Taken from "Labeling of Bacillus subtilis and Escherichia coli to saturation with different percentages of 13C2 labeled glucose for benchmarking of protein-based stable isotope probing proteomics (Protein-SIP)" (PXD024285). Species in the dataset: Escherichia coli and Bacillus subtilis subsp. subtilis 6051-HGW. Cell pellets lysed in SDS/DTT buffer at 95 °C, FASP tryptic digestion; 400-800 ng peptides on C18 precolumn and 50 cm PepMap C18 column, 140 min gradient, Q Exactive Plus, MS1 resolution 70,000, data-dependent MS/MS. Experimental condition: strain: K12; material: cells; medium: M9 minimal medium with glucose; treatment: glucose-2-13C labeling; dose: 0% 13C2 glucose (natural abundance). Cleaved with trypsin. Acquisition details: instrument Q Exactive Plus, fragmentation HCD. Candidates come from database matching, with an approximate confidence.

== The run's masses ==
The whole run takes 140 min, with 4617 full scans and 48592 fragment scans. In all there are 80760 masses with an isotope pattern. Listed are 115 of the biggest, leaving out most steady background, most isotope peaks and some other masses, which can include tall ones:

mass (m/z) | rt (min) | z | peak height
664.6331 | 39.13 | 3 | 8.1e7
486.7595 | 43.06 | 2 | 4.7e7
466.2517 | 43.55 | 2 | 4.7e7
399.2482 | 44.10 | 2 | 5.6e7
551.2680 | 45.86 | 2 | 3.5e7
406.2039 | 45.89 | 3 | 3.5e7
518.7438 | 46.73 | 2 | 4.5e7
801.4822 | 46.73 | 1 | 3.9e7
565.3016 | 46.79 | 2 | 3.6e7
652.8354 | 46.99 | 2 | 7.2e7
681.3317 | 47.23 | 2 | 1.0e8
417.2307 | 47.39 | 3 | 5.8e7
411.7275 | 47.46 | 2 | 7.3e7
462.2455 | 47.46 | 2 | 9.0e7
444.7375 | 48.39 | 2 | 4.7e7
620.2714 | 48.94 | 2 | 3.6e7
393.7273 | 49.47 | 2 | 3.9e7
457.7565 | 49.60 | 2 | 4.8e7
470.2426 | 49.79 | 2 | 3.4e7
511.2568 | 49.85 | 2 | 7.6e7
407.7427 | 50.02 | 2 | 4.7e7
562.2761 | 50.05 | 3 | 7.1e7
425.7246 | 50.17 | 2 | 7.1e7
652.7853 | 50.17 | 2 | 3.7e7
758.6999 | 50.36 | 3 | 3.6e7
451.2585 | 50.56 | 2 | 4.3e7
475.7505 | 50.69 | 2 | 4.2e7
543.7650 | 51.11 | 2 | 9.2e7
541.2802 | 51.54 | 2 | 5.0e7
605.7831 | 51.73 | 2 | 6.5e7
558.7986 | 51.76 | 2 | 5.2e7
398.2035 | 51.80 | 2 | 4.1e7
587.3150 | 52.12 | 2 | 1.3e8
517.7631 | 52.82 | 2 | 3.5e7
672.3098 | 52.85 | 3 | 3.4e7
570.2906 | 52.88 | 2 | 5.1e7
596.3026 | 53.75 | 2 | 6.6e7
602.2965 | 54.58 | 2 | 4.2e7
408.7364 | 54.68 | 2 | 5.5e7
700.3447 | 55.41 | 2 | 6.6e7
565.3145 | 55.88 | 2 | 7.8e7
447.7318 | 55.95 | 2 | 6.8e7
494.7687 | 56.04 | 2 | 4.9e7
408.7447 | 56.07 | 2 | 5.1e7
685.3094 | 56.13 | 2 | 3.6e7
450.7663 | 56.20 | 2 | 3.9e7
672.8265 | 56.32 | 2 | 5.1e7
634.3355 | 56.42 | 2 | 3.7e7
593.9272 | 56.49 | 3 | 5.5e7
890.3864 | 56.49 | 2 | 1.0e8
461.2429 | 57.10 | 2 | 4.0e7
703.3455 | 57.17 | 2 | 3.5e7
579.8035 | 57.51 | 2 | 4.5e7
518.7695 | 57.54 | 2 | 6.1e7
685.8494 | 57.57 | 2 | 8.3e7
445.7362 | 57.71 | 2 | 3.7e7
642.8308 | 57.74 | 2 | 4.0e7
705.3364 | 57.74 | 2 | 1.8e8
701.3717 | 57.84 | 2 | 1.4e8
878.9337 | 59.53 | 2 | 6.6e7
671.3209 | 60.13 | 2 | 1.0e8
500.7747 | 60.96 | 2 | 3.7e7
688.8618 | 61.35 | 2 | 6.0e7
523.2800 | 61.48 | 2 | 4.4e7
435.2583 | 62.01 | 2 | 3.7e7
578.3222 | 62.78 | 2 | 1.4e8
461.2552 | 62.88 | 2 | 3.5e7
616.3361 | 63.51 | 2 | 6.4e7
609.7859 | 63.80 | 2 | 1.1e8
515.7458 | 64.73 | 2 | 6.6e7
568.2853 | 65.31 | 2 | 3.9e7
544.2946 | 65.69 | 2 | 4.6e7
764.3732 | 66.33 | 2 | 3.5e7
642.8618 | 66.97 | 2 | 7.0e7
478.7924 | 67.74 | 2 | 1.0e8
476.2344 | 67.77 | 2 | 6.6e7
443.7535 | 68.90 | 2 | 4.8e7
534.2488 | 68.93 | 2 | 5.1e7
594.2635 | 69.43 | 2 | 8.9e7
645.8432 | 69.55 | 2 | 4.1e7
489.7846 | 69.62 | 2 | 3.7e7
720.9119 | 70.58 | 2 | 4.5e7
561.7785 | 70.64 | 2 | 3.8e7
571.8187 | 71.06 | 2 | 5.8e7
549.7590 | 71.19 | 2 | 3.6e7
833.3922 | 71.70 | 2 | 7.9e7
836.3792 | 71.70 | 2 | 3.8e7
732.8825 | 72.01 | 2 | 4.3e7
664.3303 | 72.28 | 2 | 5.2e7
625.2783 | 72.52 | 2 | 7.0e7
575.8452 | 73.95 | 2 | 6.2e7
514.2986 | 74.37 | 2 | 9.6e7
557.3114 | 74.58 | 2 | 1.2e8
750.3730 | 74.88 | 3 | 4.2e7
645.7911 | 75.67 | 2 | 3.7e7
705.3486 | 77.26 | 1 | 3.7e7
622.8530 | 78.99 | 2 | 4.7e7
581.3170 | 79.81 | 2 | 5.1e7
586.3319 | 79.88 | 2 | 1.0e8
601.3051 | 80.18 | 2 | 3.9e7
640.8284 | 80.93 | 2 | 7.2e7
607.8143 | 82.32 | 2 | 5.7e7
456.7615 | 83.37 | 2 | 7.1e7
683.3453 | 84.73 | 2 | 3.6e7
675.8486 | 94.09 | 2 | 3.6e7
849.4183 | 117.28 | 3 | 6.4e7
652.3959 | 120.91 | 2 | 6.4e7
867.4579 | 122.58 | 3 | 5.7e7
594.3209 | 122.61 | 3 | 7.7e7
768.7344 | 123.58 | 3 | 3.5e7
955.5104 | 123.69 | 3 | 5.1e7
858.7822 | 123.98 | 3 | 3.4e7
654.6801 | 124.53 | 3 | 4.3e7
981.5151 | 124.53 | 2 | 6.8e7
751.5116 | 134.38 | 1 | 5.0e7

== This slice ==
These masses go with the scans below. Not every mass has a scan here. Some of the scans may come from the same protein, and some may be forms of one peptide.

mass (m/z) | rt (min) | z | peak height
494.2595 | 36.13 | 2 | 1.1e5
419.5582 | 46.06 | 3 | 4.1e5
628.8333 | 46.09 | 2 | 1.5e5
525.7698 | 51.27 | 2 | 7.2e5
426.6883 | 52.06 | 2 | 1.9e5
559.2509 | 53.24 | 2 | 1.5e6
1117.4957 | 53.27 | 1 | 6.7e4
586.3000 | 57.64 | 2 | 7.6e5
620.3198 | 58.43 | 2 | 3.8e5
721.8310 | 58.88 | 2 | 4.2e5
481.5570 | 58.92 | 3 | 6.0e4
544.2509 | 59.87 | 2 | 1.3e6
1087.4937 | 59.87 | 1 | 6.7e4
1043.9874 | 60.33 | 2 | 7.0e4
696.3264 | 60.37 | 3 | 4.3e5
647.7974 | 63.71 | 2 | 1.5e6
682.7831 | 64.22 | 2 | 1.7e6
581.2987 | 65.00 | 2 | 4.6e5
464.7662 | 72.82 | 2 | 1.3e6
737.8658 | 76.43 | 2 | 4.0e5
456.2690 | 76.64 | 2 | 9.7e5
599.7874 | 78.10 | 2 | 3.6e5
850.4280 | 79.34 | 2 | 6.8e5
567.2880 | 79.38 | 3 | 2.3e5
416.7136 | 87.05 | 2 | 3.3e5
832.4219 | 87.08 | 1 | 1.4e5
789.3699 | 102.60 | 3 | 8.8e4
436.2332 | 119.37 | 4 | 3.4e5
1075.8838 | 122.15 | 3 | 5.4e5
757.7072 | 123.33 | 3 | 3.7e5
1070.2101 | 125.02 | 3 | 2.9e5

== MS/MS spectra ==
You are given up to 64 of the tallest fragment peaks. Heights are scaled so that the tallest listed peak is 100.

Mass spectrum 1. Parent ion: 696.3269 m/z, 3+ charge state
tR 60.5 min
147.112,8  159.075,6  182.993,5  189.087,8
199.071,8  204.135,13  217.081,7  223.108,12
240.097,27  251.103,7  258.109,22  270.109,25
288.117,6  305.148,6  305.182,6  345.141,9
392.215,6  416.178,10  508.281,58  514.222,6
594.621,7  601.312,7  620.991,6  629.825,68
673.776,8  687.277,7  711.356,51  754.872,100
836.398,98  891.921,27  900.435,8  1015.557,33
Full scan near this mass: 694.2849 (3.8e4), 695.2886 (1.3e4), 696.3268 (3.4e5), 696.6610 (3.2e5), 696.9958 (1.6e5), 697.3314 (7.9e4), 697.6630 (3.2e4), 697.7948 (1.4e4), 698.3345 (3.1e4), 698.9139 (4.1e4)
Annotated peaks: 147.112 is y1; 204.135 is y2; 305.182 is y3; 392.215 is y4; 1015.557 is y10; 508.281 is y10++; 601.312 is y12++; 629.825 is y13++; 711.356 is y14++; 754.872 is y15++; 836.398 is y16++; 900.435 is y17++; 159.075 is b2; 288.117 is b3; 416.178 is b4; 891.921 is y17-NH3++; 270.109 is b3-H2O; 189.087 is int ST; 199.071 is int SE-H2O; 217.081 is int SE; 223.108 is int YS-CO; 240.097 is int EQ-H2O; 251.103 is int YS; 258.109 is int EQ; 345.141 is int SEQ
Leading candidate: ASEQYSYGADPVRDGVSTGK
Probability: 0.99

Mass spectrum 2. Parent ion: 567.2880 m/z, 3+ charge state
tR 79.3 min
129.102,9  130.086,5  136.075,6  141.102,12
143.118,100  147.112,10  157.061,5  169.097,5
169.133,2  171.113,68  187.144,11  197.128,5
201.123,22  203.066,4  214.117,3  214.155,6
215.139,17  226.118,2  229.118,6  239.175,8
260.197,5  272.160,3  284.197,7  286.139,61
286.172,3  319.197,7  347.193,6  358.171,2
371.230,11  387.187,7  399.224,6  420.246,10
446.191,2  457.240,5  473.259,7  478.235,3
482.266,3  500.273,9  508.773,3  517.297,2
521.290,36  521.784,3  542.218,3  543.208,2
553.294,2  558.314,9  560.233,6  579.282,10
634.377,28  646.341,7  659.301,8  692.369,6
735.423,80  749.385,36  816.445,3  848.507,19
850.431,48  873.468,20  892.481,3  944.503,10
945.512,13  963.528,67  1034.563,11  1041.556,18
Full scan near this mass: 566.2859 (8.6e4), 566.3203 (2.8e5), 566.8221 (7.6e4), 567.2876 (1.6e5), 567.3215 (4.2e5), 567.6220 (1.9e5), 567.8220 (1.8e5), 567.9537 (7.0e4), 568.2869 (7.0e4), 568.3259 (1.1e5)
Annotated peaks: 147.112 is y1; 260.197 is y2; 517.297 is y4; 646.341 is y5; 816.445 is y7; 873.468 is y8; 944.503 is y9; 1041.556 is y10; 521.290 is y10++; 203.066 is b2; 446.191 is b5; 560.233 is b6; 659.301 is b7; 129.102 is y1-H2O; 130.086 is y1-NH3; 371.230 is y3-H2O; 500.273 is y4-NH3; 542.218 is b6-H2O; 543.208 is b6-NH3; 226.118 is int PAG; 358.171 is int SGVN
Leading candidate: SDSGVNVPAGGIEQELK
Probability: 0.99
Probable second peptide in the scan: VALTGLTMAEK/2 at m/z 567.32, with 171.113 is b2; 284.197 is b3; 347.193 is y3; 478.235 is y4; 579.282 is y5; 692.369 is y6; 749.385 is y7; 850.431 is y8

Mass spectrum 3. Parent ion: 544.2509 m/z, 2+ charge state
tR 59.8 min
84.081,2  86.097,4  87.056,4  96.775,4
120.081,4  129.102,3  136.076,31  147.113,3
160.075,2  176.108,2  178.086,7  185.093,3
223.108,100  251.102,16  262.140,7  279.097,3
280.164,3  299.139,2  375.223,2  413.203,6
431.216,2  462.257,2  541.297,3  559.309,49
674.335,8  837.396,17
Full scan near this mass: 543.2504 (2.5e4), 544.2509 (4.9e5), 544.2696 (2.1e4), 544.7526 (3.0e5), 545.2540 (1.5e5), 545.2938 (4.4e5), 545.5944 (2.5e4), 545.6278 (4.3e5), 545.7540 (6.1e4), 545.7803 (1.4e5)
Annotated peaks: 147.113 is y1; 262.140 is y2; 375.223 is y3; 462.257 is y4; 559.309 is y5; 674.335 is y6; 837.396 is y7; 251.102 is b2; 129.102 is y1-H2O; 541.297 is y5-H2O; 223.108 is a2; 185.093 is int PS; 279.097 is int YD; 413.203 is int DPSI; 84.081 is Imm-K-NH3; 86.097 is Imm-L/I; 136.076 is Imm-Y
Leading candidate: SYYDPSIDK
Probability: 0.99

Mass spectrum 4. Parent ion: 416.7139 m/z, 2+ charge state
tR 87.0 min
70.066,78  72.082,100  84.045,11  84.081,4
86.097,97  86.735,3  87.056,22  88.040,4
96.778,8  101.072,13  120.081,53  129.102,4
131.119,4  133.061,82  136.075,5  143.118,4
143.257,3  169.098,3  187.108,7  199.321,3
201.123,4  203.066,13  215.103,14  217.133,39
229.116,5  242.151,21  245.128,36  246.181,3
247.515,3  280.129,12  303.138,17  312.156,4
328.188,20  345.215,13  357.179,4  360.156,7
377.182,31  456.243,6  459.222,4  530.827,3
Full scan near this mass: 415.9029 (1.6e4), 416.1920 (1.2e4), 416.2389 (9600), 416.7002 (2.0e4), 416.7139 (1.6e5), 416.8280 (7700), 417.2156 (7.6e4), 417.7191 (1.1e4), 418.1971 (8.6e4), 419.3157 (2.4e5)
Annotated peaks: 133.061 is y1; 280.129 is y2; 377.182 is y3; 215.103 is b2; 328.188 is b3; 456.243 is b4; 360.156 is y3-NH3; 187.108 is a2; 201.123 is int DL-CO; 217.133 is int PF-CO; 229.116 is int DL; 242.151 is int LQ; 245.128 is int PF; 357.179 is int DLQ; 70.066 is Imm-P; 72.082 is Imm-V; 84.045 is Imm-Q-NH3; 86.097 is Imm-L/I; 87.056 is Imm-N; 88.040 is Imm-D; 101.072 is Imm-Q; 120.081 is Imm-F
Leading candidate: VDLQPFN
Probability: 0.98

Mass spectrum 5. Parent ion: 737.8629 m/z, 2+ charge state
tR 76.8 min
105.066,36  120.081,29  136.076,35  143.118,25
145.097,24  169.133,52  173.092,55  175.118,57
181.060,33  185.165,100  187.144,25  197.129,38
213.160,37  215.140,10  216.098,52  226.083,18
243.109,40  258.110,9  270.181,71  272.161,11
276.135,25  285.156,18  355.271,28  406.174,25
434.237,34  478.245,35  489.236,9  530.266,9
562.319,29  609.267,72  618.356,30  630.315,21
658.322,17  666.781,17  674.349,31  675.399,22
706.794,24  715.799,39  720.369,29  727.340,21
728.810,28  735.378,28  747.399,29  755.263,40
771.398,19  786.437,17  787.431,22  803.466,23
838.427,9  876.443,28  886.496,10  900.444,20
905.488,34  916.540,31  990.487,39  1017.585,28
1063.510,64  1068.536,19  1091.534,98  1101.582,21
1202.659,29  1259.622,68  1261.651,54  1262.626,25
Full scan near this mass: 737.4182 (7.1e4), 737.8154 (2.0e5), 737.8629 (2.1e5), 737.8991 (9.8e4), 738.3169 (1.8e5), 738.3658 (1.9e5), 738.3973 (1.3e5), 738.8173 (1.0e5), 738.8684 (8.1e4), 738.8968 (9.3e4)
Annotated peaks: 530.266 is y4; 658.322 is y5; 771.398 is y6; 900.444 is y7; 1063.510 is y8; 1259.622 is y10; 630.315 is y10++; 216.098 is b2; 285.156 is a3; 136.076 is Imm-Y
Leading candidate: SQPVYEIQYYGK
Probability: 0.99
Probable second peptide in the scan: GAFVSQVLPNSSAAK/2 at m/z 738.40, with 276.135 is b3; 674.349 is y7; 787.431 is y8; 886.496 is y9; 1101.582 is y11

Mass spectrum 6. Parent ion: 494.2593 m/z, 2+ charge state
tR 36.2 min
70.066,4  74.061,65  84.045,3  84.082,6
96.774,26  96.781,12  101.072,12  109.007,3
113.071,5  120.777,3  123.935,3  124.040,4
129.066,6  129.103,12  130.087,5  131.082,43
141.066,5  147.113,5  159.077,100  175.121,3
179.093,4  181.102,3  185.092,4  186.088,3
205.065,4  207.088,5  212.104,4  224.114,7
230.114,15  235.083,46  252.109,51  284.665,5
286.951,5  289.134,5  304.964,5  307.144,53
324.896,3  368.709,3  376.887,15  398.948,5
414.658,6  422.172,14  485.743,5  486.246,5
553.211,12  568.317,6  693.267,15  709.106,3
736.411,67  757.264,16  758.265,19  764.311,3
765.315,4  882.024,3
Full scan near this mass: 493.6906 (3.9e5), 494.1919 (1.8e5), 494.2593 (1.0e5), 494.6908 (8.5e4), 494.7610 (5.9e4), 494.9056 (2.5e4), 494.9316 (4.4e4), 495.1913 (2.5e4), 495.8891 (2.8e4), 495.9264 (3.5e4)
Annotated peaks: 175.121 is y1; 568.317 is y5; 284.665 is y5++; 736.411 is y7; 368.709 is y7++; 252.109 is b2; 235.083 is b2-NH3; 224.114 is a2; 485.743 is parent-NH3++; 70.066 is Imm-P; 84.045 is Imm-Q-NH3; 101.072 is Imm-Q; 486.246 is parent-NH3++ 13C
Leading candidate: NHPAPQAPR
Probability: 0.80
Competing matches: something else (0.20)

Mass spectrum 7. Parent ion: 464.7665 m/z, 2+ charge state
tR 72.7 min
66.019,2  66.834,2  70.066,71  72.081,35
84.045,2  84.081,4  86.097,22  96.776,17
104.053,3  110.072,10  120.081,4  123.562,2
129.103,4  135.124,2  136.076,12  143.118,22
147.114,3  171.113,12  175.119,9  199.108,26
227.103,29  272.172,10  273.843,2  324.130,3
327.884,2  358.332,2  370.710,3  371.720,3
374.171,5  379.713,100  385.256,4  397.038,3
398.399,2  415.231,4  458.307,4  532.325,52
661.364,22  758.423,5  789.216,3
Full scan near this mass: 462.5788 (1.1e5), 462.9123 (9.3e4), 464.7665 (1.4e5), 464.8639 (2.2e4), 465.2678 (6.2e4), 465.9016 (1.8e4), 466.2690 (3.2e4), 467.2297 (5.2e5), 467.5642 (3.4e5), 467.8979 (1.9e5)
Annotated peaks: 175.119 is y1; 272.172 is y2; 385.256 is y3; 532.325 is y4; 661.364 is y5; 758.423 is y6; 379.713 is y6++; 415.231 is y7++; 171.113 is b2; 370.710 is y6-H2O++; 143.118 is a2; 199.108 is int PE-CO; 227.103 is int PE; 374.171 is int PEF; 70.066 is Imm-P; 72.081 is Imm-V; 84.045 is Imm-E-H2O; 86.097 is Imm-L/I; 120.081 is Imm-F
Leading candidate: VAPEFIPR
Probability: 0.99

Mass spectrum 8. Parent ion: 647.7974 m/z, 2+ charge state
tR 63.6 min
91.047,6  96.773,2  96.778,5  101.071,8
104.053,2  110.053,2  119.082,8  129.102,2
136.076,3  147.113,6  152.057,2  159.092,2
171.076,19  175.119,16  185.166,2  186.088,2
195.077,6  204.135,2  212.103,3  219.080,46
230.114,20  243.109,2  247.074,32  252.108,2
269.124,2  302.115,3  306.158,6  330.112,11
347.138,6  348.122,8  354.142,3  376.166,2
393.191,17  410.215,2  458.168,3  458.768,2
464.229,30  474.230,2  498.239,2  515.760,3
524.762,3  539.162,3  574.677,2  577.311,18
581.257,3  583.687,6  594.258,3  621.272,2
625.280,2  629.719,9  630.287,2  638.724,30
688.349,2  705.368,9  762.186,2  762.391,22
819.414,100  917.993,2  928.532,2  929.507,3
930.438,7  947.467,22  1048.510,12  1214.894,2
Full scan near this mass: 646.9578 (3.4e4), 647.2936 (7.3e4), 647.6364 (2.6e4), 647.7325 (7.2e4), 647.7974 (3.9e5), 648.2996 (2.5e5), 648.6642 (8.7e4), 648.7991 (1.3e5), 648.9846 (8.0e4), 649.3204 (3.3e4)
Annotated peaks: 175.119 is y1; 306.158 is y2; 393.191 is y3; 464.229 is y4; 577.311 is y5; 705.368 is y6; 762.391 is y7; 819.414 is y8; 410.215 is y8++; 947.467 is y9; 1048.510 is y10; 524.762 is y10++; 247.074 is b2; 348.122 is b3; 376.166 is y3-NH3; 688.349 is y6-NH3; 930.438 is y9-NH3; 515.760 is y10-H2O++; 330.112 is b3-H2O; 458.168 is b4-H2O; 219.080 is a2; 186.088 is int QG; 212.103 is int TQ-H2O; 230.114 is int TQ; 243.109 is int QGG; 101.071 is Imm-Q; 104.053 is Imm-M
Leading candidate: DMTQGGQIASMR
Probability: 0.99

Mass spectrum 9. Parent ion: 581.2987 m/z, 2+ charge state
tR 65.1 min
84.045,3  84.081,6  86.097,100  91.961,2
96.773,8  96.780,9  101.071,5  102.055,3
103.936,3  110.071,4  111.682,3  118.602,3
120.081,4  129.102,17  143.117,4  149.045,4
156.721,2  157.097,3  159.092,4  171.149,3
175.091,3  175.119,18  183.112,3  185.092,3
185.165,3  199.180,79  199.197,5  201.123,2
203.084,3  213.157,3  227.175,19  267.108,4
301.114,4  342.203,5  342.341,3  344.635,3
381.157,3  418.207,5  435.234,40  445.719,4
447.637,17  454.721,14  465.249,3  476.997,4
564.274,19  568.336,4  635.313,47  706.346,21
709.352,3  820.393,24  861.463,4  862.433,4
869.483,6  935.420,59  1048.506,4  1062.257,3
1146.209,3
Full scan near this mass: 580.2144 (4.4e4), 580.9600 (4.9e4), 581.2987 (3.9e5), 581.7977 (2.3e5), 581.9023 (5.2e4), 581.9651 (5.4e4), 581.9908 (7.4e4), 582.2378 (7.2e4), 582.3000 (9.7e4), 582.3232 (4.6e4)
Annotated peaks: 175.119 is y1; 435.234 is y3; 564.274 is y4; 635.313 is y5; 706.346 is y6; 820.393 is y7; 935.420 is y8; 1048.506 is y9; 227.175 is b2; 342.203 is b3; 418.207 is y3-NH3; 709.352 is b7-H2O; 199.180 is a2; 301.114 is int DNA; 84.045 is Imm-E-H2O; 86.097 is Imm-L/I; 102.055 is Imm-E
Leading candidate: LLDNAAEPYR
Probability: 0.99

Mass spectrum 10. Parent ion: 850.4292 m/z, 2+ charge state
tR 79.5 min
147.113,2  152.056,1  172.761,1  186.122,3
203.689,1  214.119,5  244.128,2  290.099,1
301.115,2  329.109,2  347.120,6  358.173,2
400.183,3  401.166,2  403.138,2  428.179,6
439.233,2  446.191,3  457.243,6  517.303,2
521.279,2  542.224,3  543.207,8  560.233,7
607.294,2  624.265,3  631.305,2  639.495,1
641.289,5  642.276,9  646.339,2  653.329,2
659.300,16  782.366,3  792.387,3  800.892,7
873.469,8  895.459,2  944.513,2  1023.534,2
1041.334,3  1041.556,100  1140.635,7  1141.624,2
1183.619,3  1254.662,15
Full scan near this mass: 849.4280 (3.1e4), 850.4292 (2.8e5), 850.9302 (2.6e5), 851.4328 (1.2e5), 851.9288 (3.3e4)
The same neutral mass as scan 2, in a different charge state and at about the same time. Recurring here: that scan's b7, y1, y4, y5, y8, y9, y10 and y10++.
Annotated peaks: 147.113 is y1; 517.303 is y4; 646.339 is y5; 873.469 is y8; 944.513 is y9; 1041.556 is y10; 521.279 is y10++; 1140.635 is y11; 1254.662 is y12; 290.099 is b3; 347.120 is b4; 446.191 is b5; 560.233 is b6; 659.300 is b7; 1023.534 is y10-H2O; 329.109 is b4-H2O; 428.179 is b5-H2O; 542.224 is b6-H2O; 543.207 is b6-NH3; 641.289 is b7-H2O; 642.276 is b7-NH3; 631.305 is a7; 186.122 is int VN-CO; 214.119 is int VN; 244.128 is int SGV; 358.173 is int SGVN
Leading candidate: SDSGVNVPAGGIEQELK
Probability: 0.99

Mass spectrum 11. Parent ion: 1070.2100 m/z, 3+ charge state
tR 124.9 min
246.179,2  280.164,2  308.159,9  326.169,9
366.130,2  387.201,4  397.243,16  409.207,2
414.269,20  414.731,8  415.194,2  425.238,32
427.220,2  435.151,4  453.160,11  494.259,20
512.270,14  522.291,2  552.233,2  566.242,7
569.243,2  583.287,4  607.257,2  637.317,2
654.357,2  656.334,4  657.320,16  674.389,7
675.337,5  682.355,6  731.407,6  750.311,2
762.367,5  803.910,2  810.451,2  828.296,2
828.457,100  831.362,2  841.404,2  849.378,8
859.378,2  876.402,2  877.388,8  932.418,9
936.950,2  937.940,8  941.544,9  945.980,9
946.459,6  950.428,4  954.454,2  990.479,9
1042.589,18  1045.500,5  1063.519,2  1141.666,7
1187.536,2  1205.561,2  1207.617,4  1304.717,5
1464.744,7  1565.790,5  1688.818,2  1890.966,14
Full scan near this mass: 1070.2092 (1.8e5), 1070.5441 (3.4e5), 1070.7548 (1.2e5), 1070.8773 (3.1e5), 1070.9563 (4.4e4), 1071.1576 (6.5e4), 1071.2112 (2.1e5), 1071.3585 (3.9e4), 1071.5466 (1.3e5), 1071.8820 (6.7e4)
Annotated peaks: 246.179 is y2; 414.269 is y4; 674.389 is y6; 731.407 is y7; 828.457 is y8; 414.731 is y8++; 941.544 is y9; 1042.589 is y10; 1141.666 is y11; 1304.717 is y12; 1464.744 is y13; 1565.790 is y14; 1890.966 is y17; 945.980 is y17++; 326.169 is b3; 425.238 is b4; 512.270 is b5; 675.337 is b6; 762.367 is b7; 877.388 is b8; 990.479 is b9; 1205.561 is b11; 397.243 is y4-NH3; 308.159 is b3-H2O; 494.259 is b5-H2O; 657.320 is b6-H2O; 859.378 is b8-H2O; 1187.536 is b11-H2O; 366.130 is int YSD; 415.194 is int PGPY; 427.220 is int PDLT; 453.160 is int SYSD; 583.287 is int PGPYPA; 750.311 is int PDLTC(cam)Y
Leading candidate: (pyro)-QTLVSYSDIQSLPDLTC(cam)YVTLPGPYPAVK
Probability: 0.99

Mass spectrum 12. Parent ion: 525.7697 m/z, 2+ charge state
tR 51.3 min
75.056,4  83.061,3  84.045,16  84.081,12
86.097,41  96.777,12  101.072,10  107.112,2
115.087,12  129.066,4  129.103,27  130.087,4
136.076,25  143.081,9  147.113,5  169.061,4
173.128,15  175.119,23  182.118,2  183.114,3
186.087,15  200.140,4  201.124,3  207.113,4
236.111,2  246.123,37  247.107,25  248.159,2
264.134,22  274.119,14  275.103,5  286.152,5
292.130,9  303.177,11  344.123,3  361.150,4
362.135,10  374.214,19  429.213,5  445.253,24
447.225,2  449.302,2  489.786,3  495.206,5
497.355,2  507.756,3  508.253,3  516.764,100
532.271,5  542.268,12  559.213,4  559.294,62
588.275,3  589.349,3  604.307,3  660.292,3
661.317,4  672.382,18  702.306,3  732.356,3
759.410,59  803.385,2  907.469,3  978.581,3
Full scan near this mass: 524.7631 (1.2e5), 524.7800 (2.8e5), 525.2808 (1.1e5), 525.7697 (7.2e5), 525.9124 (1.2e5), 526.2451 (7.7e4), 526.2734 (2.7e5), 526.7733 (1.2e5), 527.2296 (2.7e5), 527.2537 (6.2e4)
Annotated peaks: 175.119 is y1; 303.177 is y2; 374.214 is y3; 445.253 is y4; 559.294 is y5; 672.382 is y6; 759.410 is y7; 292.130 is b2; 286.152 is y2-NH3; 542.268 is y5-NH3; 274.119 is b2-H2O; 275.103 is b2-NH3; 361.150 is b3-H2O; 362.135 is b3-NH3; 588.275 is b5-H2O; 660.292 is b6-NH3; 101.072 is a1; 264.134 is a2; 516.764 is parent-H2O++; 115.087 is int AA-CO; 143.081 is int AA; 173.128 is int SL-CO; 183.114 is int SL-H2O; 186.087 is int NA; 201.124 is int SL; 84.045 is Imm-Q-NH3; 86.097 is Imm-L/I; 136.076 is Imm-Y
Leading candidate: QYSLNAAQR
Probability: 0.99
Probable second peptide in the scan: REEESAAAAEVEER/3 at m/z 525.91, with 532.271 is y4; 661.317 is y5; 702.306 is b6; 732.356 is y6; 803.385 is y7

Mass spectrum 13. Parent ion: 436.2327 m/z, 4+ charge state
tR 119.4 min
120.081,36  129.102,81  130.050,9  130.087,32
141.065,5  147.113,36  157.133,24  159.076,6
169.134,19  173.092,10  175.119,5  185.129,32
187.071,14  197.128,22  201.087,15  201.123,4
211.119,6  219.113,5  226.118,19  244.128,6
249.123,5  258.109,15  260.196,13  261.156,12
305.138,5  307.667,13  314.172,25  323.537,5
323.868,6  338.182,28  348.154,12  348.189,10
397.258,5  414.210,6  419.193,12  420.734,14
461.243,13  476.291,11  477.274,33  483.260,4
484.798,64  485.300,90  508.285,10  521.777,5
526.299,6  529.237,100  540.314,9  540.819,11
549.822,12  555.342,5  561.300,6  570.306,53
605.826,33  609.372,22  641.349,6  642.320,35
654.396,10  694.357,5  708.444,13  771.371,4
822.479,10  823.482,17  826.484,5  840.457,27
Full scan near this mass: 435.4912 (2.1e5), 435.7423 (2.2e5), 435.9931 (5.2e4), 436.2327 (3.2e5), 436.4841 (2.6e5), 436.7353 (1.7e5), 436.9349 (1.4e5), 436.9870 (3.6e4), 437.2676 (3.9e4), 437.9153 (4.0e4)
Annotated peaks: 147.113 is y1; 260.196 is y2; 397.258 is y3; 526.299 is y4; 654.396 is y5; 840.457 is y7; 420.734 is y7++; 477.274 is y8++; 570.306 is y10++; 605.826 is y11++; 641.349 is y12++; 185.129 is b2; 314.172 is b3; 461.243 is b4; 129.102 is y1-H2O; 130.087 is y1-NH3; 508.285 is y4-H2O; 561.300 is y10-H2O++; 642.320 is b7-H2O; 771.371 is b8-H2O; 157.133 is a2; 258.109 is int AGE; 348.154 is int AEF; 419.193 is int AEFA; 120.081 is Imm-F
Leading candidate: IAEFAAGEIGEKEHLK
Probability: 0.99

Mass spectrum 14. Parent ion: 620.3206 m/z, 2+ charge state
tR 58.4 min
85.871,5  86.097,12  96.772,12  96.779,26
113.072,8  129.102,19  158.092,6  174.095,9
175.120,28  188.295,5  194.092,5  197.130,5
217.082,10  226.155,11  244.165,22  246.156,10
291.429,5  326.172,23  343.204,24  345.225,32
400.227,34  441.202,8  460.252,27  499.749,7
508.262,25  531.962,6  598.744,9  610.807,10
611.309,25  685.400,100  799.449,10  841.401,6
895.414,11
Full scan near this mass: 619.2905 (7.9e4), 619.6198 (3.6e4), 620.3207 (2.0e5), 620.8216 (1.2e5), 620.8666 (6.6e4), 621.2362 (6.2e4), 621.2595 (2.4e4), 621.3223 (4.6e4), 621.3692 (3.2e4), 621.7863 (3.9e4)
Annotated peaks: 175.120 is y1; 246.156 is y2; 345.225 is y3; 460.252 is y4; 685.400 is y6; 343.204 is y6++; 799.449 is y7; 400.227 is y7++; 508.262 is y9++; 326.172 is b3; 441.202 is b4; 895.414 is b8; 158.092 is y1-NH3; 499.749 is y9-NH3++; 197.130 is a2; 611.309 is parent-H2O++; 217.082 is int TD; 226.155 is int PK; 86.097 is Imm-L/I
Leading candidate: (pyro)-QLTDNPKDVAR
Probability: 0.99

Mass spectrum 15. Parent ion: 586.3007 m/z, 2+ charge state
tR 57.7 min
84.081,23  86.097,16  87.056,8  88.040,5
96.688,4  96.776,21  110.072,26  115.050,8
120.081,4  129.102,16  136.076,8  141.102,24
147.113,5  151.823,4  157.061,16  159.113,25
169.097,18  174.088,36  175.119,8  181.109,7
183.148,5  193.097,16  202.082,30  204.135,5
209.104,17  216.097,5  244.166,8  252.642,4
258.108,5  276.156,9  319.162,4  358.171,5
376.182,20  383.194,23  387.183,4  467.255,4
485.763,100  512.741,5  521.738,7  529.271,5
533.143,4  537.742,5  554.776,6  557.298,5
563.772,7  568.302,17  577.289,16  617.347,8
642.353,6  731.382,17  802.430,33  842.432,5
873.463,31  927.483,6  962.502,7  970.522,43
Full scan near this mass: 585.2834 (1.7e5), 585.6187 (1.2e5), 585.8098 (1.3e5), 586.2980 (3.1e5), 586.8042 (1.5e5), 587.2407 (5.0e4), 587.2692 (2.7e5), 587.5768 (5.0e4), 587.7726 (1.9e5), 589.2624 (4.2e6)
Annotated peaks: 147.113 is y1; 276.156 is y2; 617.347 is y5; 731.382 is y6; 802.430 is y7; 873.463 is y8; 970.522 is y9; 485.763 is y9++; 529.271 is y10++; 202.082 is b2; 129.102 is y1-H2O; 387.183 is y3-H2O; 87.056 is a1; 174.088 is a2; 577.289 is parent-H2O++; 141.102 is int PA-CO; 169.097 is int PA; 84.081 is Imm-K-NH3; 86.097 is Imm-L/I
Leading candidate: NSPAANLVEEK
Probability: 0.99

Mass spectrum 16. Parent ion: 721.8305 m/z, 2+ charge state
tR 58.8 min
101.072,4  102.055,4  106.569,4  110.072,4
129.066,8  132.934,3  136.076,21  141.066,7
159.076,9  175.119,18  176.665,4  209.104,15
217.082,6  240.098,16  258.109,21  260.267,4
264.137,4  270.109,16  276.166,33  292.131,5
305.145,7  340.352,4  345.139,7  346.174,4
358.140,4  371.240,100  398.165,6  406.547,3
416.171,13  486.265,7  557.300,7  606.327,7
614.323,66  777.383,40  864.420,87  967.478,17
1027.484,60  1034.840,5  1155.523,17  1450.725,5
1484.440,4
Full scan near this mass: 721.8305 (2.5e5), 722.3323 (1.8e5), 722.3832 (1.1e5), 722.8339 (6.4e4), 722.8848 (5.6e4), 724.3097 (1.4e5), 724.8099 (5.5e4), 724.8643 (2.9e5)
Relative to scan 1, the neutral mass is about 644.31 Da lighter. Shared peaks include that scan's b2 and b4. Shifted by that mass: scan 1's y10 to 371.240 (y3 here).
Annotated peaks: 175.119 is y1; 371.240 is y3; 486.265 is y4; 557.300 is y5; 614.323 is y6; 777.383 is y7; 864.420 is y8; 1027.484 is y9; 1155.523 is y10; 159.076 is b2; 416.171 is b4; 141.066 is b2-H2O; 270.109 is b3-H2O; 398.165 is b4-H2O; 129.066 is int GA; 217.082 is int SE; 240.098 is int EQ-H2O; 258.109 is int EQ; 345.139 is int SEQ; 101.072 is Imm-Q; 102.055 is Imm-E; 136.076 is Imm-Y
Leading candidate: ASEQYSYGADPVR
Probability: 0.99

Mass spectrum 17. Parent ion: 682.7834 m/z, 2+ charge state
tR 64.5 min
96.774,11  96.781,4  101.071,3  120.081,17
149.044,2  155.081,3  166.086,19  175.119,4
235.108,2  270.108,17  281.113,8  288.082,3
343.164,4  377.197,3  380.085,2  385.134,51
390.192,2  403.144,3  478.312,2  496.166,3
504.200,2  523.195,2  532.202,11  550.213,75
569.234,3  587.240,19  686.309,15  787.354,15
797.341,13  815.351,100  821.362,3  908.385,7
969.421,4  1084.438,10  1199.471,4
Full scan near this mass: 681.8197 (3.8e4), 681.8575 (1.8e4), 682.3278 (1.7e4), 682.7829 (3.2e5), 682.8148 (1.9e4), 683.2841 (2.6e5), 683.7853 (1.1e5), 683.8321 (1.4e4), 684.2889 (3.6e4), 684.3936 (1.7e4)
Annotated peaks: 166.086 is y1; 281.113 is y2; 550.213 is y5; 587.240 is b5; 686.309 is b6; 815.351 is b7; 969.421 is b9; 1199.471 is b11; 532.202 is y5-H2O; 569.234 is b5-H2O; 797.341 is b7-H2O; 787.354 is a7; 155.081 is int PG; 270.108 is int PGD; 288.082 is int GDD; 385.134 is int PGDD; 120.081 is Imm-F
Leading candidate: ERGEDVEPGDDF
Probability: 0.99

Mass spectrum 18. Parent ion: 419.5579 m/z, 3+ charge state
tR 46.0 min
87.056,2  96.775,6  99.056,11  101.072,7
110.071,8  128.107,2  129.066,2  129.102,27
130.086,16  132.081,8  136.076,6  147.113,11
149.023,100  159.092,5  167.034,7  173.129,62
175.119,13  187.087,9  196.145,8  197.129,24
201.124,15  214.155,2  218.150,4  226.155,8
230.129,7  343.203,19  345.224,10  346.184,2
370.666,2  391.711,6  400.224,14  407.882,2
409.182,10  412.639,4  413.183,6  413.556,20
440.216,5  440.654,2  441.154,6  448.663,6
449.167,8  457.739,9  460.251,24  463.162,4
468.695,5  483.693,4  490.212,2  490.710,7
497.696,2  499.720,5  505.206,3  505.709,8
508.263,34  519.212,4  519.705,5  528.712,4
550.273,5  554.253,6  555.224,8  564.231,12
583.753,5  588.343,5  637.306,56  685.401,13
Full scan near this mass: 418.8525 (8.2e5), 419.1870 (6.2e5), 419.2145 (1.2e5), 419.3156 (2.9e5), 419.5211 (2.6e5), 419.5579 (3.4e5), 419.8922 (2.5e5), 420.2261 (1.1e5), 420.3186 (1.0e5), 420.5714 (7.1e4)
Compared with scan 14, this peptide measures about 17.03 Da heavier. Shared peaks include that scan's y1, y3, y4, y6, y7++ and y9++. Shifted by that mass: that scan's b3 to 343.203.
Annotated peaks: 175.119 is y1; 345.224 is y3; 460.251 is y4; 588.343 is y5; 685.401 is y6; 400.224 is y7++; 457.739 is y8++; 508.263 is y9++; 343.203 is b3; 391.711 is y7-NH3++; 440.216 is b4-H2O; 554.253 is b5-H2O; 101.072 is a1; 214.155 is a2; 413.556 is parent-H2O+++; 87.056 is Imm-N
Leading candidate: QLTDNPKDVAR
Probability: 0.99

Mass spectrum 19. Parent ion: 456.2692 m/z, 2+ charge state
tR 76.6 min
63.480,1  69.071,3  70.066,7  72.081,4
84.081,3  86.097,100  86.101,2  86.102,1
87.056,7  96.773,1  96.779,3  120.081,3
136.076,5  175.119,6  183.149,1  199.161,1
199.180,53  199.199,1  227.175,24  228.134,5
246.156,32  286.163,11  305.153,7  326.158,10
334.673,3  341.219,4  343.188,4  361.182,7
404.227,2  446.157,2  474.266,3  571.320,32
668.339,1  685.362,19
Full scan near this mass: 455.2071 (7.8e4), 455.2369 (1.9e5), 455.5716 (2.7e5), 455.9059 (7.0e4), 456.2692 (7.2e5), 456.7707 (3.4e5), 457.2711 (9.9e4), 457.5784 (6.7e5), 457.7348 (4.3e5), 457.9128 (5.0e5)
Annotated peaks: 175.119 is y1; 246.156 is y2; 361.182 is y3; 474.266 is y4; 571.320 is y5; 286.163 is y5++; 685.362 is y6; 343.188 is y6++; 227.175 is b2; 341.219 is b3; 668.339 is y6-NH3; 334.673 is y6-NH3++; 199.180 is a2; 228.134 is int LN; 70.066 is Imm-P; 86.097 is Imm-L/I; 87.056 is Imm-N
Leading candidate: ILNPLDAR
Probability: 0.99

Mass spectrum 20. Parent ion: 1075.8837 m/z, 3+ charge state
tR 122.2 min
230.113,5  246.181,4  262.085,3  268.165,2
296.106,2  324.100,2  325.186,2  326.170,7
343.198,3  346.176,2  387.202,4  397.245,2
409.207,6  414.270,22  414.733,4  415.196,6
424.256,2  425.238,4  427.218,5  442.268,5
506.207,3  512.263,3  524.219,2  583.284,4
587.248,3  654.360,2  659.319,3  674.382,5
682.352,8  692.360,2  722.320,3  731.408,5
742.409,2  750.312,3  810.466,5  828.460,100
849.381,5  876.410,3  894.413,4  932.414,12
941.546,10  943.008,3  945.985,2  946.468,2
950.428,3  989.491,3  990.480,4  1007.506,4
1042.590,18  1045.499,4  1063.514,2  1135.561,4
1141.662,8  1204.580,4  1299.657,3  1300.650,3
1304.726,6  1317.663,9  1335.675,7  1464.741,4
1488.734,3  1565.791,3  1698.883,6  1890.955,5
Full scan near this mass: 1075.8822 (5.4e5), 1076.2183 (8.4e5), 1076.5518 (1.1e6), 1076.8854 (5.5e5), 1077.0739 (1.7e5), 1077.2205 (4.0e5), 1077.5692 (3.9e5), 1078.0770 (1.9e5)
Relative to scan 11, the neutral mass is about 17.02 Da heavier. Shared peaks include scan 11's y9, y10, y11, y12, y13, y14, y17 and y17++. Shifted by that mass: scan 11's b3 to 343.198, b4 to 442.268, b6 to 692.360, b8 to 894.413, b9 to 1007.506.
Annotated peaks: 246.181 is y2; 414.270 is y4; 674.382 is y6; 731.408 is y7; 828.460 is y8; 414.733 is y8++; 941.546 is y9; 1042.590 is y10; 1141.662 is y11; 1304.726 is y12; 1464.741 is y13; 1565.791 is y14; 1890.955 is y17; 945.985 is y17++; 230.113 is b2; 343.198 is b3; 442.268 is b4; 692.360 is b6; 894.413 is b8; 1007.506 is b9; 1135.561 is b10; 1335.675 is b12; 397.245 is y4-NH3; 325.186 is b3-H2O; 326.170 is b3-NH3; 424.256 is b4-H2O; 425.238 is b4-NH3; 876.410 is b8-H2O; 989.491 is b9-H2O; 990.480 is b9-NH3; 1204.580 is b11-H2O; 1317.663 is b12-H2O; 262.085 is int TC(cam); 268.165 is int LPG; 296.106 is int C(cam)Y-CO; 324.100 is int C(cam)Y; 415.196 is int PGPY; 427.218 is int PDLT; 524.219 is int TC(cam)YV; 583.284 is int PGPYPA; 587.248 is int PDLTC(cam); 750.312 is int PDLTC(cam)Y
Leading candidate: QTLVSYSDIQSLPDLTC(cam)YVTLPGPYPAVK
Probability: 0.99

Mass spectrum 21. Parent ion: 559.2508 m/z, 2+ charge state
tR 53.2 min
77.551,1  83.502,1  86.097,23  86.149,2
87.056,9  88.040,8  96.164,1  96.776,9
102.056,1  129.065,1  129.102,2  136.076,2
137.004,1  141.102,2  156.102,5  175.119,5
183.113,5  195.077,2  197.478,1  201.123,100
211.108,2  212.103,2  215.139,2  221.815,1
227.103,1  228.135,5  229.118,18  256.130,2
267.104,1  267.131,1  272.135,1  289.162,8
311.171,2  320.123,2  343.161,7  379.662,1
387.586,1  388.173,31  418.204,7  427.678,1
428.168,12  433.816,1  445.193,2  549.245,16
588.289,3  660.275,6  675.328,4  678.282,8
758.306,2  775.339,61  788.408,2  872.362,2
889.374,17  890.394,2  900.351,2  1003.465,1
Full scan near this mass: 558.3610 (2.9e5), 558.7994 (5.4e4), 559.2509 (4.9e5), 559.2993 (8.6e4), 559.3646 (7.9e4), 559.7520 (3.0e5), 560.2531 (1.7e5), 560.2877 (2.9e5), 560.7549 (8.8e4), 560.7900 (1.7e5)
Annotated peaks: 175.119 is y1; 289.162 is y2; 418.204 is y3; 549.245 is y4; 678.282 is y5; 775.339 is y6; 388.173 is y6++; 889.374 is y7; 445.193 is y7++; 229.118 is b2; 343.161 is b3; 272.135 is y2-NH3; 660.275 is y5-H2O; 758.306 is y6-NH3; 379.662 is y6-NH3++; 872.362 is y7-NH3; 211.108 is b2-H2O; 88.040 is a1; 201.123 is a2; 212.103 is int NP; 227.103 is int PE; 228.135 is int IN; 86.097 is Imm-L/I; 87.056 is Imm-N; 102.056 is Imm-E
Leading candidate: DINPEMENR
Probability: 0.99

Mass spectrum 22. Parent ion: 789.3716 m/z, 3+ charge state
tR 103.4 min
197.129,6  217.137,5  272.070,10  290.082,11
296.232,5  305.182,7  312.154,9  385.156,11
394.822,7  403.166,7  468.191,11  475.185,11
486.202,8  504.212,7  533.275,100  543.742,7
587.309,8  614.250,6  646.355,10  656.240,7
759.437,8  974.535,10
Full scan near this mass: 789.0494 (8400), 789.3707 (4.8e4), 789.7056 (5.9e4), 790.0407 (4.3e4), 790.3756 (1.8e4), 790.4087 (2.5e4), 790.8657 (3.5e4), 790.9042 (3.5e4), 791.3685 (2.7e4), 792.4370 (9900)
Annotated peaks: 305.182 is y3; 533.275 is y5; 646.355 is y6; 759.437 is y7; 974.535 is y9; 290.082 is b2; 403.166 is b3; 504.212 is b4; 272.070 is b2-H2O; 385.156 is b3-H2O; 486.202 is b4-H2O; 614.250 is b5-H2O; 475.185 is int PDFD
Leading candidate: EC(cam)LTQPDFDNTANTLIPMGTK
Probability: 0.90

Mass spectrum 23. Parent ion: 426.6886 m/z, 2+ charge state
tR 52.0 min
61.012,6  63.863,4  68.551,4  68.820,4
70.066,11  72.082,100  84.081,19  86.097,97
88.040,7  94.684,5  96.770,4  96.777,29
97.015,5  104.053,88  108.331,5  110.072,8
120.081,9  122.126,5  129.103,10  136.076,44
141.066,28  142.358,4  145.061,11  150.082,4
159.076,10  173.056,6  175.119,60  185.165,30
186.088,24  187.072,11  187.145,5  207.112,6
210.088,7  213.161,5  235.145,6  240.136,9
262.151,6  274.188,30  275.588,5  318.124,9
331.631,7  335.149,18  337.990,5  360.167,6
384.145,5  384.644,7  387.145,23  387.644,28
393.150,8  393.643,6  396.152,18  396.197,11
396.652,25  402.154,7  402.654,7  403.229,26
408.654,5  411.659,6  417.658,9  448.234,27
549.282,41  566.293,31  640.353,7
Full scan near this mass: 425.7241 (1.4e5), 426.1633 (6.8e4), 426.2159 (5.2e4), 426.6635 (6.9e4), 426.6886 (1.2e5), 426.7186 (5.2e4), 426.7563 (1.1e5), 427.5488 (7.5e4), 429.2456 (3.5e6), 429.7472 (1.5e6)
Annotated peaks: 175.119 is y1; 335.149 is y2; 448.234 is y3; 549.282 is y4; 173.056 is b2; 318.124 is y2-NH3; 360.167 is y6-H2O++; 88.040 is a1; 145.061 is a2; 86.097 is Imm-L/I; 104.053 is Imm-M
Leading candidate: DGMTIC(cam)R
Probability: 0.99

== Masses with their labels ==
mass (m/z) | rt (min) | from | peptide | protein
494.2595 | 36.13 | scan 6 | NHPAPQAPR (uncertain) | emtA, if the peptide is right
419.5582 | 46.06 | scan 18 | QLTDNPKDVAR | traD
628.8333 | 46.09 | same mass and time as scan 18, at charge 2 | QLTDNPKDVAR | traD
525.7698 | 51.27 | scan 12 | QYSLNAAQR | yggN
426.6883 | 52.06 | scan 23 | DGMTIC(cam)R | rstA
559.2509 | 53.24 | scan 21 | DINPEMENR | traD
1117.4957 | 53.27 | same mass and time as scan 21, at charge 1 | DINPEMENR | traD
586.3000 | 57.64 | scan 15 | NSPAANLVEEK | traD
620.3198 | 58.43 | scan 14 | (pyro)-QLTDNPKDVAR | traD
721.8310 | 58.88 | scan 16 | ASEQYSYGADPVR | traD
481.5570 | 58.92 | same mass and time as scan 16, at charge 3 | ASEQYSYGADPVR | traD
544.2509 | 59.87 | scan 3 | SYYDPSIDK | traD
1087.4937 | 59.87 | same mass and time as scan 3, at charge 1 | SYYDPSIDK | traD
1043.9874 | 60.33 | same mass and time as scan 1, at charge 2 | ASEQYSYGADPVRDGVSTGK | traD
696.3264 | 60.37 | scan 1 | ASEQYSYGADPVRDGVSTGK | traD
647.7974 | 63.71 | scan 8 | DMTQGGQIASMR | traD
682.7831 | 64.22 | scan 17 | ERGEDVEPGDDF | traD
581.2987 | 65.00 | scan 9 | LLDNAAEPYR | rstA
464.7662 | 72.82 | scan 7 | VAPEFIPR | traD
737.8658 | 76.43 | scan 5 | SQPVYEIQYYGK | traD
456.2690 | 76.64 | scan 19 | ILNPLDAR | traD
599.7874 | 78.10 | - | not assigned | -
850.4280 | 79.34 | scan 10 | SDSGVNVPAGGIEQELK | traD
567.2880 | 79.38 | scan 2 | SDSGVNVPAGGIEQELK | traD
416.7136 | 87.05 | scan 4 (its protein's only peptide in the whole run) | VDLQPFN | fruK (rests on one peptide)
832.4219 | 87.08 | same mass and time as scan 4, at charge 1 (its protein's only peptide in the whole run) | VDLQPFN | fruK (rests on one peptide)
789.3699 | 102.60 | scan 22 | EC(cam)LTQPDFDNTANTLIPMGTK | traD
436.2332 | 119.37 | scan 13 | IAEFAAGEIGEKEHLK | traD
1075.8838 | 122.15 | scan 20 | QTLVSYSDIQSLPDLTC(cam)YVTLPGPYPAVK | traD
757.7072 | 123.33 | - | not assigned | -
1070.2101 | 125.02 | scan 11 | (pyro)-QTLVSYSDIQSLPDLTC(cam)YVTLPGPYPAVK | traD

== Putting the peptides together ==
- Scans 1, 2, 3, 5, 7, 8, 10, 11, 13, 14, 15, 16, 17, 18, 19, 20, 21 and 22: 15 peptides of Coupling protein TraD (traD, P09130). These scans cover residues 7-18, 75-86, 151-161, 228-244, 253-273, 322-332, 489-524, 529-557, 568-584, 635-651 and 706-717 of its 717 residues.
- Scans 9 and 23: 2 peptides of Transcriptional regulatory protein RstA (rstA, P52108). These scans cover residues 59-65 and 213-222 of its 239 residues.